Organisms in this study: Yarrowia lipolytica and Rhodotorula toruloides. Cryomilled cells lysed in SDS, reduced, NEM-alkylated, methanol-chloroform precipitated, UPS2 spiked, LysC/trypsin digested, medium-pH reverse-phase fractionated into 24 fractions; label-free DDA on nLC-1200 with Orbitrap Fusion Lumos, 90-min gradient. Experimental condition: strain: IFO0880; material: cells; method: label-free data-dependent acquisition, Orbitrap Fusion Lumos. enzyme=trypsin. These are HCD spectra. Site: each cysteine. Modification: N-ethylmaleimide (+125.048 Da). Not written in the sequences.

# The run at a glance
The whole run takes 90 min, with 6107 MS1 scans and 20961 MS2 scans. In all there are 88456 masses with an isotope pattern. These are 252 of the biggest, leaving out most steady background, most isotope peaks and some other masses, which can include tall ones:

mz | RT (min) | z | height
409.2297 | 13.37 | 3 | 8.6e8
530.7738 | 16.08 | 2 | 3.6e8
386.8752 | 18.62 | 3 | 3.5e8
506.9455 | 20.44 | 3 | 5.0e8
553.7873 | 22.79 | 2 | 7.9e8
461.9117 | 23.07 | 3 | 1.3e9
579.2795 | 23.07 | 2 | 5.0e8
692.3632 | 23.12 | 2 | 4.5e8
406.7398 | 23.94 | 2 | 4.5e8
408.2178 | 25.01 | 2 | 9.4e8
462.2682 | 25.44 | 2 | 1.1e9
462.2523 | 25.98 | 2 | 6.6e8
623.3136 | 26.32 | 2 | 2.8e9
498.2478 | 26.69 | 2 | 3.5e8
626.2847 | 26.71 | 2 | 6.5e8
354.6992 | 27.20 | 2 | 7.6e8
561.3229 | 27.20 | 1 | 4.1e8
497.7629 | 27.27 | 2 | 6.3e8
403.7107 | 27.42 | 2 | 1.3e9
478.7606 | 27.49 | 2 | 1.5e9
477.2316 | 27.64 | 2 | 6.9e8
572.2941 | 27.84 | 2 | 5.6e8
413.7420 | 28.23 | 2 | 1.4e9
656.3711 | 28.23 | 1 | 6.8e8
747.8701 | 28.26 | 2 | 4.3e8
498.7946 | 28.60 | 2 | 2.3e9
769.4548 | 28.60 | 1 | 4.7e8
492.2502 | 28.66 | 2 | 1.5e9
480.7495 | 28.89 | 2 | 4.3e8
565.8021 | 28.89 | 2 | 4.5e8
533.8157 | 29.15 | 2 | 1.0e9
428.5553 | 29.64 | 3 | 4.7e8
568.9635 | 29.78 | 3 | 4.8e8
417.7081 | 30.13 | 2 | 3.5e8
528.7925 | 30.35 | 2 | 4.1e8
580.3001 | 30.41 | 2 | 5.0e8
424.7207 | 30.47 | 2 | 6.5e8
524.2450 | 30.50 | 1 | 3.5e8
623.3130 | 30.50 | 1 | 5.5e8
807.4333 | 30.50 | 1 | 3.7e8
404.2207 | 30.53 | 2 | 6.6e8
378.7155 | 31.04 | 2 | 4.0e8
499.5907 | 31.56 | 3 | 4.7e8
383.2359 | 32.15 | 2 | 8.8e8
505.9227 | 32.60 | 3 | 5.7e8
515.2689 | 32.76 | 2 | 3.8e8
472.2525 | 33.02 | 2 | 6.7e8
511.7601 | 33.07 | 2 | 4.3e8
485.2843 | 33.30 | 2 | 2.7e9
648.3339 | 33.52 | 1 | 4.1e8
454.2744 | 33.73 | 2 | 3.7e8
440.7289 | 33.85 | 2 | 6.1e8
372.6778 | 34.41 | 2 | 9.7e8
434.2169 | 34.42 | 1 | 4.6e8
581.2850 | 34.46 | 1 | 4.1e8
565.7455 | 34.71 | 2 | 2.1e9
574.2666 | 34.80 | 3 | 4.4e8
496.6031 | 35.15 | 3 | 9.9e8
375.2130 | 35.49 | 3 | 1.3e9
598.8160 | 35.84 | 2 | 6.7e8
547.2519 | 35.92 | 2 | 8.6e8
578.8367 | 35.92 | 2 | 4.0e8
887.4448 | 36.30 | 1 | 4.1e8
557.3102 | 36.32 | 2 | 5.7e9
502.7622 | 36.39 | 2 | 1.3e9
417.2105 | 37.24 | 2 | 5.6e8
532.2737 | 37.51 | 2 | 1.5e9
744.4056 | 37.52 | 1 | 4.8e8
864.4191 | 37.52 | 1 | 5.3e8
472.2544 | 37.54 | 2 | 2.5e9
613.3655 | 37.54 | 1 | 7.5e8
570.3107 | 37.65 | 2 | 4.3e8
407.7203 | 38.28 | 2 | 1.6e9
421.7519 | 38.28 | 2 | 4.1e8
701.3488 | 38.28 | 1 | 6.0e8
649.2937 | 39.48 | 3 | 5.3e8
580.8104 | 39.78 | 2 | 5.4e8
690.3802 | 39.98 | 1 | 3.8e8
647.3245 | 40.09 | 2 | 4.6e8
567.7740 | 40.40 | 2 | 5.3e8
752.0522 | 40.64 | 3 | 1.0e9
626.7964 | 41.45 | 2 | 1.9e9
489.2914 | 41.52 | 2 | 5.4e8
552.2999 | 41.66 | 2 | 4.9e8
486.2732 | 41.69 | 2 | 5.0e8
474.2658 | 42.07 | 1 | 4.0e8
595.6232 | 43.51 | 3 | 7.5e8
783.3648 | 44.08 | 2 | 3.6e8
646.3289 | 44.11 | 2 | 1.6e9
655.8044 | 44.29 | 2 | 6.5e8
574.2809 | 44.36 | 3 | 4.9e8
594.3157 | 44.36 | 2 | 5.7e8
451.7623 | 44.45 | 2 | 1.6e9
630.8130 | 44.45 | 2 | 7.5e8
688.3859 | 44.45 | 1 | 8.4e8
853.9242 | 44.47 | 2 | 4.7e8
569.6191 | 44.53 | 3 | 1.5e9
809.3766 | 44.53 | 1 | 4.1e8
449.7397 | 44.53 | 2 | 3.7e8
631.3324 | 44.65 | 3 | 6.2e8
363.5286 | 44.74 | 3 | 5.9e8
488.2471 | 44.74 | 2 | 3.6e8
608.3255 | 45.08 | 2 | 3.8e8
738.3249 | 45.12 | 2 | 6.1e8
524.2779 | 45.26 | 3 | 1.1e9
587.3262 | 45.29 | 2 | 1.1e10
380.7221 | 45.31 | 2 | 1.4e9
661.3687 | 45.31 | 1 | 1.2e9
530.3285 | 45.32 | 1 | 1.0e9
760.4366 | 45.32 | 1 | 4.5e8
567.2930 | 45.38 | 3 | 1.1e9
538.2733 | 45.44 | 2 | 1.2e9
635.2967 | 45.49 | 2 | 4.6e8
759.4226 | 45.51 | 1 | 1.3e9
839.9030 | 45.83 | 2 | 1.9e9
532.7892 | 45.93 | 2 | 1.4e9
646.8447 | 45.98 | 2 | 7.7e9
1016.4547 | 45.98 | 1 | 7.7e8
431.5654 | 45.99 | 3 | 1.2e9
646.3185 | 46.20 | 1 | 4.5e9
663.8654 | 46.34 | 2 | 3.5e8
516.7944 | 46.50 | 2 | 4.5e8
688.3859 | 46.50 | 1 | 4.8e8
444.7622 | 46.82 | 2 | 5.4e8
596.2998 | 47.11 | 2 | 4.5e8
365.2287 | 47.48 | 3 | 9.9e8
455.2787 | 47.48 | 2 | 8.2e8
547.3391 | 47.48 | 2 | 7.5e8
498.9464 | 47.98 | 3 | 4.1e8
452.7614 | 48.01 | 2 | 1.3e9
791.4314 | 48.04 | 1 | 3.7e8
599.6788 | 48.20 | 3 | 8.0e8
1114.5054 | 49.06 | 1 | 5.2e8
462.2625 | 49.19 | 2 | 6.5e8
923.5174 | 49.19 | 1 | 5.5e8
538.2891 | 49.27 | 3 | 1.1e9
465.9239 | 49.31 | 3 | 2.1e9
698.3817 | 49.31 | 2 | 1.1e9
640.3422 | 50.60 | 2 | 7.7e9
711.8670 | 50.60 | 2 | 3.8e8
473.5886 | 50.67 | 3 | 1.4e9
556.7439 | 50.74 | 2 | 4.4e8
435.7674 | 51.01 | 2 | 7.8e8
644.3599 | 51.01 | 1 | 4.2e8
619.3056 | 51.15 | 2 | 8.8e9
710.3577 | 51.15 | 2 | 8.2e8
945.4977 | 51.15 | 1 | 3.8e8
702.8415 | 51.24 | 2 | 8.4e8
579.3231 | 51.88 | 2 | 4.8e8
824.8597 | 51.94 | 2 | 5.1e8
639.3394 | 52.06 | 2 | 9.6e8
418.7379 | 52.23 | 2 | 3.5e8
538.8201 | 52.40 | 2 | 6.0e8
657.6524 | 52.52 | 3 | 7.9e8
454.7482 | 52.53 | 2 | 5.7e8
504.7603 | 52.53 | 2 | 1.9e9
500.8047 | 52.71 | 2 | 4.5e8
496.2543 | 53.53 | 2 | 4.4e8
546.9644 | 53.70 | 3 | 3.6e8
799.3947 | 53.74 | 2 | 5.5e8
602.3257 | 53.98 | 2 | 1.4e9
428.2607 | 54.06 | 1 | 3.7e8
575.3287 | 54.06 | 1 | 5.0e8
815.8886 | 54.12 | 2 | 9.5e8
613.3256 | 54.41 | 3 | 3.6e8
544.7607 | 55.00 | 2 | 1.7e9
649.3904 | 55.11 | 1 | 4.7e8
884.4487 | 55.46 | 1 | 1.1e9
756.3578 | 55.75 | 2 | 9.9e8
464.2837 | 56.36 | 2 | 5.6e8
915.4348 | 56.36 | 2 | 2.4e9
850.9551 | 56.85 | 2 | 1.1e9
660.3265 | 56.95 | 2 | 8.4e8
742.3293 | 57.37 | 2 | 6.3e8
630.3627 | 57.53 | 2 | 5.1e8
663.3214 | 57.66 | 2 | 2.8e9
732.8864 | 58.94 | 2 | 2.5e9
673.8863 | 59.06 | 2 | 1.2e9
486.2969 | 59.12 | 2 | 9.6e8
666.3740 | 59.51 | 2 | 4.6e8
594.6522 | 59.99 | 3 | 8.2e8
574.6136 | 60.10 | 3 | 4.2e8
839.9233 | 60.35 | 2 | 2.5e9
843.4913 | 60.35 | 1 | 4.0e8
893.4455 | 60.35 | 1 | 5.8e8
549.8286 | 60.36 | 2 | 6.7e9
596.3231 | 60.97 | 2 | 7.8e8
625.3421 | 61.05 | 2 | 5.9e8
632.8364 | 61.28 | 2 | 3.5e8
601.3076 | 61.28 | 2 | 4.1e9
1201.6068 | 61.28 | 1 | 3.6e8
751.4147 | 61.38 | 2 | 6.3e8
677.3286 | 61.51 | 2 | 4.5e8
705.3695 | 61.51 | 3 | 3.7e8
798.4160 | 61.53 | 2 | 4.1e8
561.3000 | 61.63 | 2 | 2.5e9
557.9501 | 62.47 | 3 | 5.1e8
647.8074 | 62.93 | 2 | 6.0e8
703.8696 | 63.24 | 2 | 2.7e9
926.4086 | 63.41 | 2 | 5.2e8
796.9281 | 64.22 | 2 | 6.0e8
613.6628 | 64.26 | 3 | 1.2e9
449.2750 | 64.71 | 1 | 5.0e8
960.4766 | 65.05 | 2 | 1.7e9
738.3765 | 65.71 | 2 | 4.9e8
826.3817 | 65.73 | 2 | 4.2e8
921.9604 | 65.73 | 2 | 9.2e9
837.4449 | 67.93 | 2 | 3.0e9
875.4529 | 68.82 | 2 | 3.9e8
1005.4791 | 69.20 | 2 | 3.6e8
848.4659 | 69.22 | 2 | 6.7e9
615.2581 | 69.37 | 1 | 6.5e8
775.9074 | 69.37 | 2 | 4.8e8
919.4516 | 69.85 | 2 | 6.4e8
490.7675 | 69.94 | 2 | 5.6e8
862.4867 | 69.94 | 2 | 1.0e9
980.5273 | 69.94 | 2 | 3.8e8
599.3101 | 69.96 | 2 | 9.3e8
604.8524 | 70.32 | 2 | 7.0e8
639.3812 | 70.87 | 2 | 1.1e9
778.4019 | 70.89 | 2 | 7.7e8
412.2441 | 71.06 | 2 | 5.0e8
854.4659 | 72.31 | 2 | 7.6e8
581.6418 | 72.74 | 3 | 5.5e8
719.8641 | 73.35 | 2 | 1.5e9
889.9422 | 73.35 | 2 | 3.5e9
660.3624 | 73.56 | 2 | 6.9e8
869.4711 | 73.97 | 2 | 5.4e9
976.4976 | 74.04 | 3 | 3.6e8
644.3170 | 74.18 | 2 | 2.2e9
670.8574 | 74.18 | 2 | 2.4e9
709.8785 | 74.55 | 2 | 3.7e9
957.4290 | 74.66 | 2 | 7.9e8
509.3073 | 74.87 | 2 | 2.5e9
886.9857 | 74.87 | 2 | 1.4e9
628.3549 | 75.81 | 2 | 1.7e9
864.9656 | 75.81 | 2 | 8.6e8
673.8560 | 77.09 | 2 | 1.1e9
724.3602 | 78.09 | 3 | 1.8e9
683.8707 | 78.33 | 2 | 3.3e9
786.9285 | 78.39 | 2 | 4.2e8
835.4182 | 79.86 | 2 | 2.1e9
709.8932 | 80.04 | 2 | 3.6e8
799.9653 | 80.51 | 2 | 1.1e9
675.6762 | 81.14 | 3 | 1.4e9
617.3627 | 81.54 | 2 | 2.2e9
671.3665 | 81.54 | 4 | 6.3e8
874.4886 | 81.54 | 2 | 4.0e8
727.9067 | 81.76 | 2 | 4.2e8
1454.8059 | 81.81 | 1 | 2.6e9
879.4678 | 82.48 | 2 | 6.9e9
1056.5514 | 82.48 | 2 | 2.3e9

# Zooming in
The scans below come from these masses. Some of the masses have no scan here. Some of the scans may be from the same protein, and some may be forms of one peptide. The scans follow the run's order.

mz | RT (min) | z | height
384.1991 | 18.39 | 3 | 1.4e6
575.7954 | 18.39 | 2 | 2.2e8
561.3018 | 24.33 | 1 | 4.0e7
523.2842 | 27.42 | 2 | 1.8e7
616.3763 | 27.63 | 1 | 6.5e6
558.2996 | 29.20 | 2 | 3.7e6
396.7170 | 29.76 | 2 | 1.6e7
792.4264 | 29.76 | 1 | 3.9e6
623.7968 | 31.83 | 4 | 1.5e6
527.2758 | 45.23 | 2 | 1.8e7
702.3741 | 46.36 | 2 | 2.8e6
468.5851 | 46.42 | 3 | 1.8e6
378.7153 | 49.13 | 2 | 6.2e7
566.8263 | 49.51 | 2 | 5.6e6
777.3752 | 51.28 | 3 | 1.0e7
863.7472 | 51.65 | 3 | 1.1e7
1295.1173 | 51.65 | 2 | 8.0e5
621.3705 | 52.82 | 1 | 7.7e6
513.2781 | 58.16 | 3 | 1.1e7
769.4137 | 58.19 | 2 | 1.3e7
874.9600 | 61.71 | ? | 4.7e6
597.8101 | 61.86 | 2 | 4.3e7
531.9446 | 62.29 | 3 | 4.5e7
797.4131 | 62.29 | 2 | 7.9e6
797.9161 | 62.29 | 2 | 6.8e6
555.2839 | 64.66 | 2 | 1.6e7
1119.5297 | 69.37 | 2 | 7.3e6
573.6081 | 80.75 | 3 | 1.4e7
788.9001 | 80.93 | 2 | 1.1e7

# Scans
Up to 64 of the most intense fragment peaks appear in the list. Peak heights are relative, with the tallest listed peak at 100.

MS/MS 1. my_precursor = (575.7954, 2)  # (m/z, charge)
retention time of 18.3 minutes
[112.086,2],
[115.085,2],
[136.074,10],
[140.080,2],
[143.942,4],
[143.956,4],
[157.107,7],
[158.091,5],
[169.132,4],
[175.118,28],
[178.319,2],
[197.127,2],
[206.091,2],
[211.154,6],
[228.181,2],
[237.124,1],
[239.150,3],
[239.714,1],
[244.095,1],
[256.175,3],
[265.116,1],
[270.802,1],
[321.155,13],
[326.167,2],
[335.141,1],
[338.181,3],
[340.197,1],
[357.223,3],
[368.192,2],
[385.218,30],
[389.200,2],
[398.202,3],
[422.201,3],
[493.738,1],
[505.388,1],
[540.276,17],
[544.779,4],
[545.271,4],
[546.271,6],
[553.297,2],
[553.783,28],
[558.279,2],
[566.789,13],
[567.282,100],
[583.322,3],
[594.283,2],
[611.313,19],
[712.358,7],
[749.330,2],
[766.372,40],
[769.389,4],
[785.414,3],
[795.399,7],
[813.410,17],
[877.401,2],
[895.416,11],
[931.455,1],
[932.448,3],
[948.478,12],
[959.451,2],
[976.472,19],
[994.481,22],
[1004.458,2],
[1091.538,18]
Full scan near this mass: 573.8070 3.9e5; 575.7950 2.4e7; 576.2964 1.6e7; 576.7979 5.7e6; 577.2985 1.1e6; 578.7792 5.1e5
Annotated peaks: 175.118 y1 +R; 338.181 y2 +Y; 540.276 y4 +TT; 766.372 y6 +PE; 895.416 y7 +E; 994.481 y8 +V; 256.175 b2 +RV; 385.218 b3 +E; 611.313 b5 +PE; 712.358 b6 +T; 813.410 b7 +T; 976.472 b8 +Y; 157.107 y1-H2O; 158.091 y1-NH3; 321.155 y2-NH3; 422.201 y3-NH3; 877.401 y7-H2O; 239.150 b2-NH3; 368.192 b3-NH3; 594.283 b5-NH3; 795.399 b7-H2O; 398.202 b7-H2O^2; 959.451 b8-NH3; 228.181 a2; 357.223 a3; 583.322 a5; 785.414 a7; 948.478 a8; 566.789 precursor-H2O^2; 567.282 precursor-NH3^2; 237.124 TY-CO internal; 265.116 TY internal; 326.167 VEP internal; 112.086 R-NH3 immonium; 136.074 Y immonium
Ranking:
  RVEPETTYR: confident
Source protein: Ribosomal protein S9/S16-domain containing protein (FGENESH: predicted gene_3.396, A0A0K3C8M3)

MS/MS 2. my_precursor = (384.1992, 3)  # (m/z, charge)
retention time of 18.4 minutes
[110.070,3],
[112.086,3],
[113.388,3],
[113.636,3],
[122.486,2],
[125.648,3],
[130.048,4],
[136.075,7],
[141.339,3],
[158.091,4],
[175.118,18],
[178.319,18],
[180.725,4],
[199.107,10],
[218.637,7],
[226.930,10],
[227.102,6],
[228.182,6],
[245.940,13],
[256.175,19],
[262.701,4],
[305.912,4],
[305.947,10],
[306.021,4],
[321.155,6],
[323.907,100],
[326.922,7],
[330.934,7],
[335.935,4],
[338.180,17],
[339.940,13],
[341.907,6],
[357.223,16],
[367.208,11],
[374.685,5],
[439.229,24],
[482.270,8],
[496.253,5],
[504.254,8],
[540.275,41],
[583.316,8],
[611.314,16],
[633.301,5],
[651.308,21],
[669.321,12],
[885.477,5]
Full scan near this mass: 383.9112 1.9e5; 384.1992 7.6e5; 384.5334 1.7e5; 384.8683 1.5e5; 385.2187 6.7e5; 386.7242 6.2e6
Same neutral mass as scan 1, at another charge and at about the same time. Recurring here: scan 1's b2, b5, y1, y2 and y4.
Annotated peaks: 175.118 y1 +R; 338.180 y2 +Y; 439.229 y3 +T; 540.275 y4 +T; 669.321 y5 +E; 256.175 b2 +RV; 482.270 b4 +EP; 611.314 b5 +E; 158.091 y1-NH3; 321.155 y2-NH3; 651.308 y5-H2O; 374.685 y6-H2O^2; 367.208 b3-H2O; 228.182 a2; 357.223 a3; 583.316 a5; 199.107 EP-CO internal; 227.102 EP internal; 112.086 R-NH3 immonium; 136.075 Y immonium
Ranking:
  RVEPETTYR: confident
Source protein: Ribosomal protein S9/S16-domain containing protein (FGENESH: predicted gene_3.396, A0A0K3C8M3)

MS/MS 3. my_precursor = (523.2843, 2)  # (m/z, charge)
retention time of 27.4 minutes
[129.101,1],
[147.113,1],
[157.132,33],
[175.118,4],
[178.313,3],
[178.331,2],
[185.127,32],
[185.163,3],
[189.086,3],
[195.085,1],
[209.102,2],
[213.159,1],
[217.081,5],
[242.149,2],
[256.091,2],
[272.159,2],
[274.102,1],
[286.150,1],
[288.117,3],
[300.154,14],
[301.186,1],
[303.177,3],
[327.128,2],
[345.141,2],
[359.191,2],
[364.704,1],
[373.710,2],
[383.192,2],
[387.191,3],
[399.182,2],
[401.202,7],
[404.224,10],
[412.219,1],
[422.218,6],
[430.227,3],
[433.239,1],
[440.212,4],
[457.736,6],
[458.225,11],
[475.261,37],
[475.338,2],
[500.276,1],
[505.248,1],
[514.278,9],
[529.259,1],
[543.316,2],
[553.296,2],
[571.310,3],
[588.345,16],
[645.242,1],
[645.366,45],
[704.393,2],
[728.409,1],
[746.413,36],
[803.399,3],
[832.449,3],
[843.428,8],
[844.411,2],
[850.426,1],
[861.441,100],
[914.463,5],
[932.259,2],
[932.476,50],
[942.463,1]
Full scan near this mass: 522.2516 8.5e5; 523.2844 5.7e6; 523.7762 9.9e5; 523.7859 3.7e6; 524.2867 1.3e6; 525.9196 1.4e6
Annotated peaks: 175.118 y1 +R; 303.177 y2 +Q; 404.224 y3 +T; 475.261 y4 +A; 588.345 y5 +I; 645.366 y6 +G; 746.413 y7 +T; 373.710 y7^2; 861.441 y8 +D; 932.476 y9 +A; 185.127 b2 +IA; 300.154 b3 +D; 401.202 b4 +T; 458.225 b5 +G; 571.310 b6 +I; 286.150 y2-NH3; 728.409 y7-H2O; 364.704 y7-H2O^2; 843.428 y8-H2O; 844.411 y8-NH3; 422.218 y8-H2O^2; 914.463 y9-H2O; 457.736 y9-H2O^2; 383.192 b4-H2O; 440.212 b5-H2O; 553.296 b6-H2O; 157.132 a2; 272.159 a3; 430.227 a5; 543.316 a6; 514.278 precursor-H2O^2; 189.086 DT-CO internal; 217.081 DT internal; 242.149 GIA internal; 256.091 DTG-H2O internal; 274.102 DTG internal; 288.117 ADT internal; 345.141 ADTG internal
Ranking:
  IADTGIATQR: confident
Source protein: RHTO0S26e02190g1_1 (RHTO0S_26e02190g, A0A061BJ77)

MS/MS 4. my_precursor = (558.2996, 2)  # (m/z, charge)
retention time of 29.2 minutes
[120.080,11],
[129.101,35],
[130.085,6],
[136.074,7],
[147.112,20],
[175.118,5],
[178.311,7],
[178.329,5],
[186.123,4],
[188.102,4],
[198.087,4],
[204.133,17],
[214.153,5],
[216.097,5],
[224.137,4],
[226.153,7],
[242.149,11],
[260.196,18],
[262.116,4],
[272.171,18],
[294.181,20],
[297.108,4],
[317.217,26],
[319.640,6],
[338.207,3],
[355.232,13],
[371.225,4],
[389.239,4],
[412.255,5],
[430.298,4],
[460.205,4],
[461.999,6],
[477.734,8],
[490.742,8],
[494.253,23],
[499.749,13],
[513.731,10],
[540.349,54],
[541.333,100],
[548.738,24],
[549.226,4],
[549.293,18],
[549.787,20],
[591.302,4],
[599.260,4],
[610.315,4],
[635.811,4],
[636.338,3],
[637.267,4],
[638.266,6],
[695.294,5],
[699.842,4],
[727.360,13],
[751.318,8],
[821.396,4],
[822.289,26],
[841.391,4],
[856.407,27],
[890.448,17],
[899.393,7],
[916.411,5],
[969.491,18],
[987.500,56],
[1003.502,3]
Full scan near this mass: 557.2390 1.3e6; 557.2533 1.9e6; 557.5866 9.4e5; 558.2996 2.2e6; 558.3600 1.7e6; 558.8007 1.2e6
Annotated peaks: 147.112 y1 +K; 260.196 y2 +L; 389.239 y3 +E; 591.302 y5 +SD; 890.448 y8 +GEL; 987.500 y9 +P; 494.253 y9^2; 226.153 b2 +KP; 727.360 b7; 856.407 b8 +E; 969.491 b9 +L; 129.101 y1-H2O; 130.085 y1-NH3; 371.225 y3-H2O; 549.293 precursor-H2O^2; 549.787 precursor-NH3^2
Ranking:
  KPGELSDELK: confident
Source protein: RHTO0S26e02190g1_1 (RHTO0S_26e02190g, A0A061BJ77)

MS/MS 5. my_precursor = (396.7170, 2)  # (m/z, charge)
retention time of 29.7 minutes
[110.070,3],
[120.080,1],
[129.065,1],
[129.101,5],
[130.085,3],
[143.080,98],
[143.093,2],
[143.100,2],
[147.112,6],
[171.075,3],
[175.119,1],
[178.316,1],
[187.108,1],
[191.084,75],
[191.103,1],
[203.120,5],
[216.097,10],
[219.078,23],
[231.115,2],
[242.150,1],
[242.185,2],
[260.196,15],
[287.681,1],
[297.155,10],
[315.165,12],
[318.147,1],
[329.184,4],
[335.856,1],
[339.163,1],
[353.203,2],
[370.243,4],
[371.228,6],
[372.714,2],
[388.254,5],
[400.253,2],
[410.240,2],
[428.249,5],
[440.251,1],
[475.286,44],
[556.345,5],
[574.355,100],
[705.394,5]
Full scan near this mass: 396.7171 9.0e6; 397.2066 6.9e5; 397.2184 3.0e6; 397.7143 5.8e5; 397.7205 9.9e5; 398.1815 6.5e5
Annotated peaks: 147.112 y1 +K; 260.196 y2 +L; 388.254 y3 +Q; 475.286 y4 +S; 574.355 y5 +V; 287.681 y5^2; 705.394 y6 +M; 353.203 y6^2; 219.078 b2 +SM; 318.147 b3 +V; 129.101 y1-H2O; 130.085 y1-NH3; 242.185 y2-H2O; 370.243 y3-H2O; 371.228 y3-NH3; 556.345 y5-H2O; 191.084 a2; 187.108 VS internal; 203.120 MV-CO internal; 216.097 SQ internal; 231.115 MV internal; 242.150 QL internal; 297.155 VSQ-H2O internal; 315.165 VSQ internal; 329.184 SQL internal; 428.249 VSQL internal
Ranking:
  SMVSQLK: confident
Source protein: Protein BFR2 (RHTO0S_01e17062g, A0A061AFA2)

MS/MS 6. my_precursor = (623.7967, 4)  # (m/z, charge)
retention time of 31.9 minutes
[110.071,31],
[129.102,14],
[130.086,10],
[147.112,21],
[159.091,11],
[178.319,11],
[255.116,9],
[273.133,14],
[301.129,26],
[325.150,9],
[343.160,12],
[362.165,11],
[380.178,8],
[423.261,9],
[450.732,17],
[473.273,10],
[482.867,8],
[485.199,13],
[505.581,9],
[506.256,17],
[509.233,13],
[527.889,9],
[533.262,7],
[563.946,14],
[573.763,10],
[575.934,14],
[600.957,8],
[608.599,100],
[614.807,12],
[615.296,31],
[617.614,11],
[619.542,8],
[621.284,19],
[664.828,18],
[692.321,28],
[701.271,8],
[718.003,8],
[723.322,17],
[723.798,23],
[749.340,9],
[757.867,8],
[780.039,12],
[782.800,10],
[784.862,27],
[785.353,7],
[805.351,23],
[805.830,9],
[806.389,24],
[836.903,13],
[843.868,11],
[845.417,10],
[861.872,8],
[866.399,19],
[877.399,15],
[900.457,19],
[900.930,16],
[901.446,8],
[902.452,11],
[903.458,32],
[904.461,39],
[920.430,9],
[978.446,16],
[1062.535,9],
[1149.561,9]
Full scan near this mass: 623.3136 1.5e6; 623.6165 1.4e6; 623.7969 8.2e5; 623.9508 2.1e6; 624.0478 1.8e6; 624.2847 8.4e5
Annotated peaks: 147.112 y1 +K; 506.256 y6; 621.284 y7 +D; 692.321 y8 +A; 877.399 y10 +GQ; 978.446 y11 +T; 718.003 y21^3; 780.039 y23^3 +SV; 380.178 b8^2; 615.296 b12^2; 664.828 b13^2 +V; 757.867 b14^2 +W; 505.581 b14^3; 836.903 b16^2 +TG; 900.930 b17^2 +Q; 600.957 b17^3; 129.102 y1-H2O; 130.086 y1-NH3; 573.763 y12-H2O^2; 619.542 precursor-NH3^4; 110.071 H immonium; 159.091 W immonium
Ranking:
  GPSVHSGHYVAHVWTGQADSTGGGK: confident
Source protein: Ubiquitin carboxyl-terminal hydrolase (FGENESH: predicted gene_7.236, A0A0K3CHM8)

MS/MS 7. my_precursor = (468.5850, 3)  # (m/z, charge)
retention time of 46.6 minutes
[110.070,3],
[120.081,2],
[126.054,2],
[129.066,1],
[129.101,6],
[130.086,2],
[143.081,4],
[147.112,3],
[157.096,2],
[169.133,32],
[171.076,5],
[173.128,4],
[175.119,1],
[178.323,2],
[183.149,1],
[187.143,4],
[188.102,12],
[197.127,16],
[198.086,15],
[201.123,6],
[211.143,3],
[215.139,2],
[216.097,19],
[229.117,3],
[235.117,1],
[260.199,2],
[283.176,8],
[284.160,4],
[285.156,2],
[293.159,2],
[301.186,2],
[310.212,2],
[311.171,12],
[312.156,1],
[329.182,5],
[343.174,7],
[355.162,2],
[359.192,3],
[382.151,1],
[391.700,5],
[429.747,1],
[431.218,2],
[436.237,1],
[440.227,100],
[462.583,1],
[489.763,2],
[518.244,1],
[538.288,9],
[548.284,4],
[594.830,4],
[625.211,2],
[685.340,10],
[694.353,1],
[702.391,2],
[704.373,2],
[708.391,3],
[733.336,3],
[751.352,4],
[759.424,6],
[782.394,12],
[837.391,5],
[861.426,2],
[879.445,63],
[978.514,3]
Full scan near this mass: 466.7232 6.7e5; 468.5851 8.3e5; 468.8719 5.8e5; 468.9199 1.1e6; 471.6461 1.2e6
Annotated peaks: 147.112 y1 +K; 548.284 y4 +WSQ; 685.340 y5 +H; 343.174 y5^2; 782.394 y6 +P; 391.700 y6^2; 879.445 y7 +P; 440.227 y7^2; 978.514 y8 +V; 489.763 y8^2; 538.288 y9^2 +P; 359.192 y9^3; 594.830 y10^2 +I; 216.097 b2 +NT; 329.182 b3 +I; 129.101 y1-H2O; 130.086 y1-NH3; 431.218 y7-H2O^2; 198.086 b2-H2O; 311.171 b3-H2O; 312.156 b3-NH3; 188.102 a2; 301.186 a3; 462.583 precursor-H2O^3; 169.133 PV-CO internal; 183.149 IP-CO internal; 187.143 TI-CO internal; 197.127 PV internal; 211.143 IP internal; 215.139 TI internal; 235.117 PH internal; 310.212 IPV internal; 733.336 PPHWSQ internal; 110.070 H immonium
Ranking:
  NTIPVPPHWSQK: confident
Source protein: RHTO0S26e02190g1_1 (RHTO0S_26e02190g, A0A061BJ77)

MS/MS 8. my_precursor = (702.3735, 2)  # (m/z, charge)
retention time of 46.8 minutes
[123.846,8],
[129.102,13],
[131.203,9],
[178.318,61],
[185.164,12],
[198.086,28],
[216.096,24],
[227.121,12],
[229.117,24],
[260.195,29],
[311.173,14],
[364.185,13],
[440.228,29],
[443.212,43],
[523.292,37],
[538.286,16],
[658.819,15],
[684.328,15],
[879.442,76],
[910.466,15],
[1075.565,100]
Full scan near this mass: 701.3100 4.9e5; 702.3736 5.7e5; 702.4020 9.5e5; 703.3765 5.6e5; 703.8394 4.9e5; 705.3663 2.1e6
The same neutral mass as scan 7, at another charge and at about the same time. Shared peaks include that scan's b2, y7, y7^2 and y9^2.
Annotated peaks: 879.442 y7; 440.228 y7^2; 1075.565 y9 +PV; 538.286 y9^2; 216.096 b2 +NT; 129.102 y1-H2O; 198.086 b2-H2O; 311.173 b3-H2O
Ranking:
  NTIPVPPHWSQK: fairly confident
Source protein: RHTO0S26e02190g1_1 (RHTO0S_26e02190g, A0A061BJ77)

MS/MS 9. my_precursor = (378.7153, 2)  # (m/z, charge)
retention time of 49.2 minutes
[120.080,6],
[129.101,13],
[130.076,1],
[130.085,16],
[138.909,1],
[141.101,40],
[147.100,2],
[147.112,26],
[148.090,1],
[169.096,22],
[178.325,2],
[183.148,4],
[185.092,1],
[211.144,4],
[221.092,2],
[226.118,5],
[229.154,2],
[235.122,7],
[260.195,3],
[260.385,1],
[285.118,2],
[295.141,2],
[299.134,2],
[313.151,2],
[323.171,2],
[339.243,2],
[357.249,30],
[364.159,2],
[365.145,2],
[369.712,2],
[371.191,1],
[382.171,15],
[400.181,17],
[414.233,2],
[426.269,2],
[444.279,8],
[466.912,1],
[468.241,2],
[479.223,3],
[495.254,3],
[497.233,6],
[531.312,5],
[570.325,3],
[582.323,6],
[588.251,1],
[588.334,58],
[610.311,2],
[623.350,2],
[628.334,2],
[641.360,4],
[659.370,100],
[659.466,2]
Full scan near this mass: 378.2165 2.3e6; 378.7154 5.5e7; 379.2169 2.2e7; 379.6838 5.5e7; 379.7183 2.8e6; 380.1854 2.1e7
Annotated peaks: 147.112 y1 +K; 260.195 y2 +L; 357.249 y3 +P; 444.279 y4 +S; 531.312 y5 +S; 588.334 y6 +G; 169.096 b2 +AP; 226.118 b3 +G; 313.151 b4 +S; 400.181 b5 +S; 497.233 b6 +P; 610.311 b7 +L; 129.101 y1-H2O; 130.085 y1-NH3; 426.269 y4-H2O; 570.325 y6-H2O; 295.141 b4-H2O; 382.171 b5-H2O; 479.223 b6-H2O; 141.101 a2; 582.323 a7; 369.712 precursor-H2O^2; 183.148 PL-CO internal; 185.092 SP internal; 211.144 PL internal
Ranking:
  APGSSPLK: leaning
  AGPSSPLK: doubtful

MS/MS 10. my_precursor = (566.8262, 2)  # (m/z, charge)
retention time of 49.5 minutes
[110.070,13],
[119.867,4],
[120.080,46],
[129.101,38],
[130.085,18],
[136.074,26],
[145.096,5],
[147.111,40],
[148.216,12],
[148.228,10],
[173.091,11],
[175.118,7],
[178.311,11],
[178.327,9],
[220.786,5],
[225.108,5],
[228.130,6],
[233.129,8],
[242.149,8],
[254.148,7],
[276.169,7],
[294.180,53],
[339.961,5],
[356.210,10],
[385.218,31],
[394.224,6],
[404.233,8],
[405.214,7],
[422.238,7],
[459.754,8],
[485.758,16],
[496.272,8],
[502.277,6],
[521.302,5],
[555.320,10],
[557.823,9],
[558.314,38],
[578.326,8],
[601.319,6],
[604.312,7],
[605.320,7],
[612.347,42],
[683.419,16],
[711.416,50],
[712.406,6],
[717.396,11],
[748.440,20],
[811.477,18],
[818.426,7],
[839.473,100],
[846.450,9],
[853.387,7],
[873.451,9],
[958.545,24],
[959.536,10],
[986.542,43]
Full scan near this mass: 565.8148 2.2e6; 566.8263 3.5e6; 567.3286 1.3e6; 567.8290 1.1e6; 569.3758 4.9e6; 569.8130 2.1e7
Annotated peaks: 147.111 y1 +K; 294.180 y2 +F; 422.238 y3 +Q; 521.302 y4 +V; 578.326 y5 +G; 748.440 y7 +GL; 385.218 b3 +RLD; 555.320 b5 +GL; 612.347 b6 +G; 711.416 b7 +V; 356.210 b7^2; 839.473 b8 +Q; 986.542 b9 +F; 129.101 y1-H2O; 130.085 y1-NH3; 276.169 y2-H2O; 405.214 y3-NH3; 846.450 y8-NH3; 958.545 y9-H2O; 959.536 y9-NH3; 683.419 a7; 811.477 a8; 557.823 precursor-H2O^2; 558.314 precursor-NH3^2; 120.080 F immonium
Ranking:
  RLDGLGVQFK: confident
Source protein: lactoylglutathione lyase (RHTO0S_06e06810g, A0A061AX78)

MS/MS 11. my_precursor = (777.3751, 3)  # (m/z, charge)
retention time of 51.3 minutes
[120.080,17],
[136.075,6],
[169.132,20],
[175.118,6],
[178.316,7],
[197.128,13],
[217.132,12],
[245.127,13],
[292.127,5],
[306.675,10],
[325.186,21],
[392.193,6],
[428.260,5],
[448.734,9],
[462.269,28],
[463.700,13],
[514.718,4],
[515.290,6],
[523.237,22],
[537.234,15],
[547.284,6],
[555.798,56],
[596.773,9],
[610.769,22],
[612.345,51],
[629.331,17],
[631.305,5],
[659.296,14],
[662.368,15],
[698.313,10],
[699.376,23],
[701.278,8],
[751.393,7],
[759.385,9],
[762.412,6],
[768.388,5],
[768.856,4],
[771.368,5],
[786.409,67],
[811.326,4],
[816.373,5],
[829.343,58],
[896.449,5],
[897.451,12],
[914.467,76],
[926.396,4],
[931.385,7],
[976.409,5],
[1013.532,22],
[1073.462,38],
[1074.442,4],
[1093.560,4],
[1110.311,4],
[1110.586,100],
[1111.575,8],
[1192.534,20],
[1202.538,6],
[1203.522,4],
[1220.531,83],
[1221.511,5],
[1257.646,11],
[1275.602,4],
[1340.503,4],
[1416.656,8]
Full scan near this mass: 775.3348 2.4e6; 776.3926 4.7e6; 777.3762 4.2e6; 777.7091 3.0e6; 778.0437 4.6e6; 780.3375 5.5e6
Annotated peaks: 175.118 y1 +R; 428.260 y4 +GPV; 515.290 y5 +S; 612.345 y6 +P; 306.675 y6^2; 699.376 y7 +S; 786.409 y8 +S; 914.467 y9 +Q; 1013.532 y10 +V; 1110.586 y11 +P; 555.798 y11^2; 1257.646 y12 +F; 629.331 y12^2; 751.393 y14^2 +PF; 701.278 b7; 829.343 b8 +Q; 926.396 b9 +P; 463.700 b9^2; 1073.462 b10 +F; 537.234 b10^2; 1220.531 b11 +F; 610.769 b11^2; 659.296 b12^2 +P; 1416.656 b13 +V; 816.373 b15^2 +QS; 896.449 y9-H2O; 448.734 y9-H2O^2; 1093.560 y11-NH3; 547.284 y11-NH3^2; 811.326 b8-H2O; 1192.534 a11; 771.368 precursor-H2O^3; 169.132 PV-CO internal; 197.128 PV internal; 217.132 PF-CO internal; 245.127 PF internal; 325.186 PVQ internal; 392.193 PFF internal; 120.080 F immonium
Ranking:
  SSSSSHQQPFFPVQSSPSGPVR: confident
Source protein: Ribosomal protein S9/S16-domain containing protein (FGENESH: predicted gene_3.396, A0A0K3C8M3)

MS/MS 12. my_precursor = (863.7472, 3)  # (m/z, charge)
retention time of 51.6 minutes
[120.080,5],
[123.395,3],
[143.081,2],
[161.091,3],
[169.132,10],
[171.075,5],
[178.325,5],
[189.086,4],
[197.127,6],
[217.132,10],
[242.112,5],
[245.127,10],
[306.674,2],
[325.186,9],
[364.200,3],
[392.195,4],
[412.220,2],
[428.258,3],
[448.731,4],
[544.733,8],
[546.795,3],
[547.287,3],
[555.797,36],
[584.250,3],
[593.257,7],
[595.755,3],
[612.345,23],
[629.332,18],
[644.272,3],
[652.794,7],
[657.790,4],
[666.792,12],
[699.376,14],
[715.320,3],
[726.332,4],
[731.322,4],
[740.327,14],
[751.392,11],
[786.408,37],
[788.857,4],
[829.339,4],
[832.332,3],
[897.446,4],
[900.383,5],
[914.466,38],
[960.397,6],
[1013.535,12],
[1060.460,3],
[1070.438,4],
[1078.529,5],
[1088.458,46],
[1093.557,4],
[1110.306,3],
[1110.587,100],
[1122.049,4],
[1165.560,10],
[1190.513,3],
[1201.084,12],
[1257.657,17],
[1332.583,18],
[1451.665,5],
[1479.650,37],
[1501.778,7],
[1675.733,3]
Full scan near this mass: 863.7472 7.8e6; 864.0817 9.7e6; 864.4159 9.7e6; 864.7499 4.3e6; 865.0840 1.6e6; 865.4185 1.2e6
Against scan 11, this peptide measures about 259.12 Da heavier. Shared peaks include that scan's y8, y9, y10, y11, y11^2, y12, y12^2 and y14^2. Moved by the same mass, divided by the ion's charge: scan 11's b7 to 960.397 (b10 here), b8 to 1088.458 (b11 here), b9^2 to 593.257 (b12^2 here), b10 to 1332.583 (b13 here), b10^2 to 666.792 (b13^2 here).
Annotated peaks: 428.258 y4; 612.345 y6 +PS; 306.674 y6^2; 699.376 y7 +S; 786.408 y8 +S; 914.466 y9 +Q; 1013.535 y10 +V; 1110.587 y11 +P; 555.797 y11^2; 1257.657 y12 +F; 629.332 y12^2; 1501.778 y14 +PF; 751.392 y14^2; 1078.529 y20^2; 1122.049 y21^2 +S; 1165.560 y22^2 +S; 1201.084 y23^2 +A; 189.086 b2 +ST; 960.397 b10; 1088.458 b11 +Q; 544.733 b11^2; 593.257 b12^2 +P; 1332.583 b13 +F; 666.792 b13^2; 1479.650 b14 +F; 740.327 b14^2; 788.857 b15^2 +P; 897.446 y9-NH3; 448.731 y9-H2O^2; 1093.557 y11-NH3; 546.795 y11-H2O^2; 547.287 y11-NH3^2; 171.075 b2-H2O; 242.112 b3-H2O; 1070.438 b11-H2O; 584.250 b12-H2O^2; 657.790 b13-H2O^2; 731.322 b14-H2O^2; 161.091 a2; 1060.460 a11; 169.132 PV-CO internal; 197.127 PV internal; 217.132 PF-CO internal; 245.127 PF internal; 325.186 PVQ internal; 392.195 PFF internal; 412.220 PVQS internal; 120.080 F immonium
Ranking:
  STASSSSSHQQPFFPVQSSPSGPVR: confident
Source protein: Ribosomal protein S9/S16-domain containing protein (FGENESH: predicted gene_3.396, A0A0K3C8M3)

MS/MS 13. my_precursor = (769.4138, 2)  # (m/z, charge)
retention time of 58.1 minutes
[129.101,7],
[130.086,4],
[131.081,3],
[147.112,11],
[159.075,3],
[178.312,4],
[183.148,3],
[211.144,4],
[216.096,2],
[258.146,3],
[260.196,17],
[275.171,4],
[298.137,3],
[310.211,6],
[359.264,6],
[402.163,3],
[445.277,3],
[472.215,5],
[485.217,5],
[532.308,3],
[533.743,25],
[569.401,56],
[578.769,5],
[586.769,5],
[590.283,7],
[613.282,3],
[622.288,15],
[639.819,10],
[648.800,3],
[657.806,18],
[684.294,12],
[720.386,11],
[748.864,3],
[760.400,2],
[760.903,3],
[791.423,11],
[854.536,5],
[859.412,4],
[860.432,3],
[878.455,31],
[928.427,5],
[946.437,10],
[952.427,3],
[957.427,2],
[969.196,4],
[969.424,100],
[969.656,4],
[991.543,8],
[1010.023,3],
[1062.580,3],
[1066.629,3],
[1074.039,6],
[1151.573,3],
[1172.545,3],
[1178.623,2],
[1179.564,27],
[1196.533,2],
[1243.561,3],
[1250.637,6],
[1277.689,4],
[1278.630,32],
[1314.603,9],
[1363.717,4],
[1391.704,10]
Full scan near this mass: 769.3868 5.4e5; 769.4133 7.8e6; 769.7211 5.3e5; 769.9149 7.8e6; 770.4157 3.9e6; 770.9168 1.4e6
Annotated peaks: 147.112 y1 +K; 260.196 y2 +I; 359.264 y3 +V; 569.401 y5 +PL; 854.536 y8 +LGD; 472.215 b4; 684.294 b6 +PD; 969.424 b9 +LGD; 485.217 b9^2; 533.743 b10^2 +P; 1179.564 b11 +L; 590.283 b11^2; 1278.630 b12 +V; 639.819 b12^2; 1391.704 b13 +I; 129.101 y1-H2O; 130.086 y1-NH3; 1178.623 y11-NH3; 1363.717 y13-H2O; 1151.573 a11; 1250.637 a12; 760.400 precursor-H2O^2; 760.903 precursor-NH3^2; 183.148 PL-CO internal; 211.144 PL internal; 310.211 PLV internal
Ranking:
  RGEEPDLGDPLVIK: confident
Source protein: Developmentally regulated GTP-binding protein 2 (Rt10032_c18g6076, A0A511KNW3)

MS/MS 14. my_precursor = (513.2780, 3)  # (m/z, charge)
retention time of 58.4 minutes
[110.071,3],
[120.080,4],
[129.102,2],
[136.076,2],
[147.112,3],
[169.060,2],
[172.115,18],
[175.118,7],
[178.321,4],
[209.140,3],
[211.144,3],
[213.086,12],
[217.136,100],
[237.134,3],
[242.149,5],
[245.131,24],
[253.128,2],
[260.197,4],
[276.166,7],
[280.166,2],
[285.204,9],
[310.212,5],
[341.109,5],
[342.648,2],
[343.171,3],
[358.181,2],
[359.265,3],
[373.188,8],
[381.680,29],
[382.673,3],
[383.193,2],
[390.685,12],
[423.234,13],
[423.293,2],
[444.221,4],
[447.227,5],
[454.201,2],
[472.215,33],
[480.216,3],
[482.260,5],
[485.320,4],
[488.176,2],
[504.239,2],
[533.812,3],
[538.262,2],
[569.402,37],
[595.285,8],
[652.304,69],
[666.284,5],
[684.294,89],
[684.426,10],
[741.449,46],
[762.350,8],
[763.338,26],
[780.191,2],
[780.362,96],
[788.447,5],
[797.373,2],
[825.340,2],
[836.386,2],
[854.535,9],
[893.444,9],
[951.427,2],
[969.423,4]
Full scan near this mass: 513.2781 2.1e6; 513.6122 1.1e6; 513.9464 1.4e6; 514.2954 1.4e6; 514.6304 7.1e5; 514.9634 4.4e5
The same neutral mass as scan 13, at another charge and at about the same time. The peaks in common include scan 13's b4, b6, b9, y1, y2, y3, y5 and y8.
Annotated peaks: 147.112 y1 +K; 260.197 y2 +I; 359.265 y3 +V; 569.402 y5 +PL; 285.204 y5^2; 684.426 y6 +D; 741.449 y7 +G; 854.535 y8 +L; 533.812 y10^2 +PD; 343.171 b3 +RGE; 472.215 b4 +E; 684.294 b6 +PD; 342.648 b6^2; 797.373 b7 +L; 969.423 b9 +GD; 129.102 y1-H2O; 454.201 b4-H2O; 666.284 b6-H2O; 780.362 b7-NH3; 390.685 b7-NH3^2; 836.386 b8-H2O; 951.427 b9-H2O; 444.221 a4; 211.144 PL internal; 213.086 PD internal; 310.212 PLV internal; 383.193 PDLG internal; 423.293 PLVI internal
Ranking:
  RGEEPDLGDPLVIK: confident
Source protein: Developmentally regulated GTP-binding protein 2 (Rt10032_c18g6076, A0A511KNW3)

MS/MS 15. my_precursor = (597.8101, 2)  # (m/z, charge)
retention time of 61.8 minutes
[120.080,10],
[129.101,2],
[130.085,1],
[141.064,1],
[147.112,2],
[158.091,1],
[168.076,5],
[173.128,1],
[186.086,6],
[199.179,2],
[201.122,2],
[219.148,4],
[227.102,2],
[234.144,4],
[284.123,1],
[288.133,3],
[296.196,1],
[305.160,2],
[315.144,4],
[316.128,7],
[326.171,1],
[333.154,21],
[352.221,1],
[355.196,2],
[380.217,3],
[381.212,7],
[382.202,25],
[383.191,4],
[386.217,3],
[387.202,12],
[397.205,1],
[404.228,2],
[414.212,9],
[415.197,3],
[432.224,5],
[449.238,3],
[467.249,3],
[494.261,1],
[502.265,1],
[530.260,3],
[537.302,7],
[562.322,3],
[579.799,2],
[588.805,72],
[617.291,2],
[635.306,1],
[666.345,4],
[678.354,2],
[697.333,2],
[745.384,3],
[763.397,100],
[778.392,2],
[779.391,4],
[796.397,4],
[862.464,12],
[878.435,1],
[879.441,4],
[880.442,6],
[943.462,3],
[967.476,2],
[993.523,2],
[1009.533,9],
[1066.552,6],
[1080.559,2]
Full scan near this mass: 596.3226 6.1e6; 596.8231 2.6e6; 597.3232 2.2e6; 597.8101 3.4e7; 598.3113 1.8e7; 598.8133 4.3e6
Annotated peaks: 147.112 y1 +K; 234.144 y2 +S; 381.212 y3 +F; 537.302 y5 +GV; 666.345 y6 +E; 763.397 y7 +P; 382.202 y7^2; 862.464 y8 +V; 1009.533 y9 +F; 1066.552 y10 +G; 186.086 b2 +QG; 333.154 b3 +F; 432.224 b4 +V; 129.101 y1-H2O; 130.085 y1-NH3; 745.384 y7-H2O; 168.076 b2-H2O; 315.144 b3-H2O; 316.128 b3-NH3; 414.212 b4-H2O; 415.197 b4-NH3; 697.333 b7-H2O; 796.397 b8-H2O; 943.462 b9-H2O; 158.091 a2; 305.160 a3; 404.228 a4; 588.805 precursor-H2O^2; 227.102 PE internal; 284.123 PEG internal; 326.171 VPE internal; 383.191 VPEG internal; 530.260 PEGVF internal; 617.291 PEGVFS internal; 120.080 F immonium
Ranking:
  QGFVPEGVFSK: confident
Source protein: Glutathione S-transferase (AAT19DRAFT_8431, A0A2T0AH77)

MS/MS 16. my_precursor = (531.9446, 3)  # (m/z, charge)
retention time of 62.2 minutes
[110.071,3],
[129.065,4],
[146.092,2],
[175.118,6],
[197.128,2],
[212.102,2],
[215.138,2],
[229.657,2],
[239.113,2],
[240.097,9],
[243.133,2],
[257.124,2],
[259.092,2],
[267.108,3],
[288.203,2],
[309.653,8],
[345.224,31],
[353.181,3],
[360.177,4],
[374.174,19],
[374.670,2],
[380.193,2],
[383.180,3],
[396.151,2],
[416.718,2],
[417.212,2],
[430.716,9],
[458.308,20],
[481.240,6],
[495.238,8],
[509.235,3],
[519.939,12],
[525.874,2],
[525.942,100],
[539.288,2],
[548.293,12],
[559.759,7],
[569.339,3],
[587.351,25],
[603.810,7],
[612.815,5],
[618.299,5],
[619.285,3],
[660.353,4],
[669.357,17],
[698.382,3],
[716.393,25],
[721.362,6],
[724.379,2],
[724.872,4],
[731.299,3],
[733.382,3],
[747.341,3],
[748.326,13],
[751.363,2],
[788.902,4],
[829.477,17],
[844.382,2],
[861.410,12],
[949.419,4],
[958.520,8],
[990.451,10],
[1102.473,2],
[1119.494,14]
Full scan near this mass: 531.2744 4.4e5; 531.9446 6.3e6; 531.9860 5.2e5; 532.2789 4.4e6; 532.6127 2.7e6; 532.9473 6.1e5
Annotated peaks: 175.118 y1 +R; 288.203 y2 +I; 345.224 y3 +G; 458.308 y4 +I; 229.657 y4^2; 587.351 y5 +E; 716.393 y6 +E; 829.477 y7 +L; 958.520 y8 +E; 548.293 y9^2 +H; 612.815 y10^2 +E; 669.357 y11^2 +L; 733.382 y12^2 +Q; 257.124 b2 +QQ; 383.180 b6^2; 569.339 y5-H2O; 698.382 y6-H2O; 539.288 y9-H2O^2; 603.810 y10-H2O^2; 660.353 y11-H2O^2; 724.379 y12-H2O^2; 724.872 y12-NH3^2; 239.113 b2-H2O; 240.097 b2-NH3; 353.181 b3-NH3; 481.240 b4-H2O; 618.299 b5-H2O; 619.285 b5-NH3; 309.653 b5-H2O^2; 747.341 b6-H2O; 748.326 b6-NH3; 374.174 b6-H2O^2; 374.670 b6-NH3^2; 861.410 b7-NH3; 430.716 b7-H2O^2; 990.451 b8-NH3; 495.238 b8-H2O^2; 1119.494 b9-NH3; 559.759 b9-H2O^2; 525.942 precursor-H2O^3; 215.138 LE-CO internal; 243.133 LE internal; 259.092 EE internal; 267.108 EH internal; 380.193 LEH internal; 396.151 EHE internal; 509.235 LEHE internal; 110.071 H immonium
Ranking:
  QQLEHELEEIGIR: confident
Source protein: Developmentally regulated GTP-binding protein 2 (Rt10032_c18g6076, A0A511KNW3)

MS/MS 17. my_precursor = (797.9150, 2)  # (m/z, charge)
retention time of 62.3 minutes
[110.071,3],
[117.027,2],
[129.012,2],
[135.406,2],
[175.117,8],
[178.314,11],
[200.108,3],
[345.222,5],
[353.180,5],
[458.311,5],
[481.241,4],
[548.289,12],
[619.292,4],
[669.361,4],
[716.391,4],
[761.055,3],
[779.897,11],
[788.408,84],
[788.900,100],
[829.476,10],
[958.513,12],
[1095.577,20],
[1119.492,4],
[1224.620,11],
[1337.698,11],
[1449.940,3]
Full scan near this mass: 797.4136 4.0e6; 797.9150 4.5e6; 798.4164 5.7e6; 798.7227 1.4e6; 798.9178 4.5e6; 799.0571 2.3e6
Annotated peaks: 175.117 y1 +R; 345.222 y3 +GI; 458.311 y4 +I; 716.391 y6 +EE; 829.476 y7 +L; 958.513 y8 +E; 1095.577 y9 +H; 548.289 y9^2; 1224.620 y10 +E; 1337.698 y11 +L; 669.361 y11^2; 353.180 b3-NH3; 481.241 b4-H2O; 1119.492 b9-NH3; 788.408 precursor-H2O^2; 788.900 precursor-NH3^2; 110.071 H immonium
Ranking:
  QQLEHELEEIGIR as its M+1 isotope: confident
Source protein: Developmentally regulated GTP-binding protein 2 (Rt10032_c18g6076, A0A511KNW3)

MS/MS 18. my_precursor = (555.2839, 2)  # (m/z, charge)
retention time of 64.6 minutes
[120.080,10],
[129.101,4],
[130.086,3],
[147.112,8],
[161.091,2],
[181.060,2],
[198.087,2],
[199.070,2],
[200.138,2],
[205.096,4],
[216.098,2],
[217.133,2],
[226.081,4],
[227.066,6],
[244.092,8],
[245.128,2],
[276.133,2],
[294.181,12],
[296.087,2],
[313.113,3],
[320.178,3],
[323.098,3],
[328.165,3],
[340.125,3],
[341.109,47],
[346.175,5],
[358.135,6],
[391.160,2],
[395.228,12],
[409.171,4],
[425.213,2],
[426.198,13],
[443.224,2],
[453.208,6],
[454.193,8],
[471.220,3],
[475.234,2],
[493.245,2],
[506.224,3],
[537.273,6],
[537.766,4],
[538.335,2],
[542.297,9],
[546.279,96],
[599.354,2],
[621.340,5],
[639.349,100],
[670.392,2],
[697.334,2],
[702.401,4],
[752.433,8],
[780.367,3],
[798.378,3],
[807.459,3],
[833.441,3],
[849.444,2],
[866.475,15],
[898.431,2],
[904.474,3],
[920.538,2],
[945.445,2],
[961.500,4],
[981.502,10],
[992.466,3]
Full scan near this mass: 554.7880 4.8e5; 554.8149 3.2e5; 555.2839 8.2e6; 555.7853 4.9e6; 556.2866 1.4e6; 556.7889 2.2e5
Annotated peaks: 147.112 y1 +K; 294.181 y2 +F; 395.228 y3 +T; 542.297 y4 +F; 639.349 y5 +P; 320.178 y5^2; 752.433 y6 +L; 866.475 y7 +N; 981.502 y8 +D; 244.092 b2 +QD; 358.135 b3 +N; 471.220 b4 +L; 129.101 y1-H2O; 130.086 y1-NH3; 621.340 y5-H2O; 849.444 y7-NH3; 226.081 b2-H2O; 227.066 b2-NH3; 340.125 b3-H2O; 341.109 b3-NH3; 453.208 b4-H2O; 454.193 b4-NH3; 697.334 b6-H2O; 798.378 b7-H2O; 945.445 b8-H2O; 216.098 a2; 443.224 a4; 546.279 precursor-H2O^2; 217.133 PF-CO internal; 245.128 PF internal; 328.165 PFT-H2O internal; 346.175 PFT internal; 493.245 PFTF internal; 120.080 F immonium
Ranking:
  QDNLPFTFK: confident
Source protein: Uncharacterized protein (FGENESH: predicted gene_2.374, A0A0K3C6Q1)

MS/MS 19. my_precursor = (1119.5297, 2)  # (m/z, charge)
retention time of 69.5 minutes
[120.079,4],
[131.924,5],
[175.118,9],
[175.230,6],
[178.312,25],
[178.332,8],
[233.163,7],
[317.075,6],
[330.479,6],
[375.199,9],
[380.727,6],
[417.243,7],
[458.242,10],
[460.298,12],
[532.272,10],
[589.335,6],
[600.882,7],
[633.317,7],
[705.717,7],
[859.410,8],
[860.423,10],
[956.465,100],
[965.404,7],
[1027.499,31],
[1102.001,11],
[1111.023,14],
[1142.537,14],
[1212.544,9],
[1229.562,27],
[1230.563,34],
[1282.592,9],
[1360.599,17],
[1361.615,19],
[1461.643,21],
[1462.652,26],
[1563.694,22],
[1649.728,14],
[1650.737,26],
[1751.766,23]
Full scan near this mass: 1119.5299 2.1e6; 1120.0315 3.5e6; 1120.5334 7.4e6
Annotated peaks: 175.118 y1 +R; 417.243 y3 +IE; 532.272 y4 +D; 633.317 y5 +T; 859.410 y7 +PE; 956.465 y8 +P; 1027.499 y9 +A; 1142.537 y10 +D; 1229.562 y11 +S; 1360.599 y12 +M; 1461.643 y13 +T; 1649.728 y15 +ST; 375.199 b4; 589.335 b6 +LT; 1282.592 b13; 1212.544 y11-NH3; 233.163 a2; 1111.023 precursor-NH3^2; 120.079 F immonium; 1230.563 y11+i; 1462.652 y13+i; 1650.737 y15+i
Ranking:
  LFGGLTSTTMSDAPPETDIER: confident
Source protein: Mitochondrial import inner membrane translocase subunit TIM50 (FGENESH: predicted gene_8.261, A0A0K3CJ73)

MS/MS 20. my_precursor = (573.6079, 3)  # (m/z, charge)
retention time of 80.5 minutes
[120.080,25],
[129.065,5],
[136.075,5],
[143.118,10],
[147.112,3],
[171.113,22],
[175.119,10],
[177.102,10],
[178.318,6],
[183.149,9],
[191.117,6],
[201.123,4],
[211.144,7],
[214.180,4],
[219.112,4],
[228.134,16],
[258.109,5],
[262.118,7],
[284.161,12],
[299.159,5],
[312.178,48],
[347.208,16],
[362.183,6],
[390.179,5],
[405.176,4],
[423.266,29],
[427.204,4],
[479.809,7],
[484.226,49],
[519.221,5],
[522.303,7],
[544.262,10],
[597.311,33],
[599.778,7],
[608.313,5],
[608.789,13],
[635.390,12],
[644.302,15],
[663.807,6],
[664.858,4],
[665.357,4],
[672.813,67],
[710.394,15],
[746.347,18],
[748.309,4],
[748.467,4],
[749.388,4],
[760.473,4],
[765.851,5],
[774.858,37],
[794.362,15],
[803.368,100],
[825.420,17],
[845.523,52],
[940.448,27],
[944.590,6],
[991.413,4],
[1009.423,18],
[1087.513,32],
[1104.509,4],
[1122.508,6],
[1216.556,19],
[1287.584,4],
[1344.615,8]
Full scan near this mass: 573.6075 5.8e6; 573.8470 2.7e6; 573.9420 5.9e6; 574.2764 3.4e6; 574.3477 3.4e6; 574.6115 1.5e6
Annotated peaks: 175.119 y1 +R; 312.178 y2 +H; 427.204 y3 +D; 484.226 y4 +G; 597.311 y5 +L; 299.159 y5^2; 710.394 y6 +L; 825.420 y7 +D; 940.448 y8 +D; 1087.513 y9 +F; 544.262 y9^2; 1216.556 y10 +E; 1287.584 y11 +A; 644.302 y11^2; 1344.615 y12 +G; 672.813 y12^2; 746.347 y13^2 +F; 774.858 y14^2 +G; 803.368 y15^2 +G; 171.113 b2 +LG; 228.134 b3 +G; 1009.423 b10; 1122.508 b11 +L; 599.778 y10-H2O^2; 663.807 y12-H2O^2; 765.851 y14-H2O^2; 794.362 y15-H2O^2; 991.413 b10-H2O; 1104.509 b11-H2O; 143.118 a2; 129.065 GA internal; 258.109 GAE internal; 262.118 GGF internal; 405.176 FGAE internal; 120.080 F immonium
Ranking:
  LGGFGAEFDDLLGDHR: confident
Source protein: RHTO0S02e09032g1_1 (RHTO0S_02e09032g, A0A061AHF0)
Looks chimeric with: STLPIIFTVR, 2+, precursor 573.85. Ions: 522.303 y4; 635.390 y5; 748.467 y6; 845.523 y7

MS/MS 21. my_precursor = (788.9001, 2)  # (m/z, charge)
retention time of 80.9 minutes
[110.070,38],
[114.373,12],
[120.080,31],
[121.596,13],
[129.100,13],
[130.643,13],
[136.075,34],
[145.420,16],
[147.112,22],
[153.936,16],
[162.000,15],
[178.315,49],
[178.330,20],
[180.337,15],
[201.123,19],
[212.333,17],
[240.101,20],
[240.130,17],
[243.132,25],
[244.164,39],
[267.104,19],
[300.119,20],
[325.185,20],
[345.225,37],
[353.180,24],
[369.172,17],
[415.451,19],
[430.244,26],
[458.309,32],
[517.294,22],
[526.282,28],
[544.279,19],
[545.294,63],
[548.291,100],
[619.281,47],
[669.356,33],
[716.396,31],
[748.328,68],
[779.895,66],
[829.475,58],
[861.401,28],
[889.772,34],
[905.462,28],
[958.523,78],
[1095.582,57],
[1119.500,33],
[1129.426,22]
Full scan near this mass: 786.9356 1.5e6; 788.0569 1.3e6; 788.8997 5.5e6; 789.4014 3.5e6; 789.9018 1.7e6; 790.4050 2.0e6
Relative to scan 16, the neutral mass is about 17.03 Da lighter. Shared peaks include that scan's y3, y4, y6, y7, y8, y9^2 and y11^2. Moved by the same mass: scan 16's b2 to 240.101.
Annotated peaks: 345.225 y3 +GIR; 458.309 y4 +I; 716.396 y6 +EE; 829.475 y7 +L; 958.523 y8 +E; 1095.582 y9 +H; 548.291 y9^2; 669.356 y11^2 +LE; 240.101 b2 +(pyro)-QQ; 353.180 b3 +L; 619.281 b5 +EH; 748.328 b6 +E; 861.401 b7 +L; 1119.500 b9 +EE; 325.185 a3; 779.895 precursor-H2O^2; 243.132 LE internal; 110.070 H immonium
Ranking:
  (pyro)-QQLEHELEEIGIR: confident
Source protein: Developmentally regulated GTP-binding protein 2 (Rt10032_c18g6076, A0A511KNW3)

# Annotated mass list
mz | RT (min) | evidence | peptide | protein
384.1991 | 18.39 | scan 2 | RVEPETTYR | Ribosomal protein S9/S16-domain containing protein (A0A0K3C8M3)
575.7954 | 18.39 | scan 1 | RVEPETTYR | Ribosomal protein S9/S16-domain containing protein (A0A0K3C8M3)
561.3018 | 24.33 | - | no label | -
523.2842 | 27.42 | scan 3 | IADTGIATQR | RHTO0S26e02190g1_1 (A0A061BJ77)
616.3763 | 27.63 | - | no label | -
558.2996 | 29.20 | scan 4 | KPGELSDELK | RHTO0S26e02190g1_1 (A0A061BJ77)
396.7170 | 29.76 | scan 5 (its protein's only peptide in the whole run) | SMVSQLK | Protein BFR2 (A0A061AFA2) (rests on one peptide)
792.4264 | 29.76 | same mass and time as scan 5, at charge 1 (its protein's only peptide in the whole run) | SMVSQLK | Protein BFR2 (A0A061AFA2) (rests on one peptide)
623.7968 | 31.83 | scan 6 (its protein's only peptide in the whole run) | GPSVHSGHYVAHVWTGQADSTGGGK | Ubiquitin carboxyl-terminal hydrolase (A0A0K3CHM8) (rests on one peptide)
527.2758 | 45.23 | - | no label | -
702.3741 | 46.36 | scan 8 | NTIPVPPHWSQK | RHTO0S26e02190g1_1 (A0A061BJ77)
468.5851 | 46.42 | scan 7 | NTIPVPPHWSQK | RHTO0S26e02190g1_1 (A0A061BJ77)
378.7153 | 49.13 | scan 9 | APGSSPLK (uncertain) | -
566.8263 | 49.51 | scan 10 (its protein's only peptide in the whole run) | RLDGLGVQFK | lactoylglutathione lyase (A0A061AX78) (rests on one peptide)
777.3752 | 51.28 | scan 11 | SSSSSHQQPFFPVQSSPSGPVR | Ribosomal protein S9/S16-domain containing protein (A0A0K3C8M3)
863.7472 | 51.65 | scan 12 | STASSSSSHQQPFFPVQSSPSGPVR | Ribosomal protein S9/S16-domain containing protein (A0A0K3C8M3)
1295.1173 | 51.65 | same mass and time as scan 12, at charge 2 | STASSSSSHQQPFFPVQSSPSGPVR | Ribosomal protein S9/S16-domain containing protein (A0A0K3C8M3)
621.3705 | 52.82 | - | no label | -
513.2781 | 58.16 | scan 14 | RGEEPDLGDPLVIK | Developmentally regulated GTP-binding protein 2 (A0A511KNW3)
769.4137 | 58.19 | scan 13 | RGEEPDLGDPLVIK | Developmentally regulated GTP-binding protein 2 (A0A511KNW3)
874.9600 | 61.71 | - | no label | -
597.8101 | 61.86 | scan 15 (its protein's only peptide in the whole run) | QGFVPEGVFSK | Glutathione S-transferase (A0A2T0AH77) (rests on one peptide)
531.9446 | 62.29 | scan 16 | QQLEHELEEIGIR | Developmentally regulated GTP-binding protein 2 (A0A511KNW3)
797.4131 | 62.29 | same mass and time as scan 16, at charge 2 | QQLEHELEEIGIR | Developmentally regulated GTP-binding protein 2 (A0A511KNW3)
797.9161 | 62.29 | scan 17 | QQLEHELEEIGIR as its M+1 isotope | Developmentally regulated GTP-binding protein 2 (A0A511KNW3)
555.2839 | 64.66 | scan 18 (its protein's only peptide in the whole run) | QDNLPFTFK | Uncharacterized protein (A0A0K3C6Q1) (rests on one peptide)
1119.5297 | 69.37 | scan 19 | LFGGLTSTTMSDAPPETDIER | Mitochondrial import inner membrane translocase subunit TIM50 (A0A0K3CJ73)
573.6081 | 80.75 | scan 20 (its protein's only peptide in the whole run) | LGGFGAEFDDLLGDHR | RHTO0S02e09032g1_1 (A0A061AHF0) (rests on one peptide)
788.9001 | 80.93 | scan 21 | (pyro)-QQLEHELEEIGIR | Developmentally regulated GTP-binding protein 2 (A0A511KNW3)

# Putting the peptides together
- Scans 1, 2, 11 and 12: 3 peptides of Ribosomal protein S9/S16-domain containing protein (FGENESH: predicted gene_3.396, A0A0K3C8M3). These scans cover residues 23-47 and 356-364 of its 399 residues.
- Scans 3, 4, 7 and 8: 3 peptides of RHTO0S26e02190g1_1 (RHTO0S_26e02190g, A0A061BJ77). These scans cover residues 183-194, 215-224 and 292-301 of its 585 residues.
- Scans 13, 14, 16, 17 and 21: 2 peptides of Developmentally regulated GTP-binding protein 2 (Rt10032_c18g6076, A0A511KNW3). These scans cover residues 181-193 and 321-334 of its 391 residues.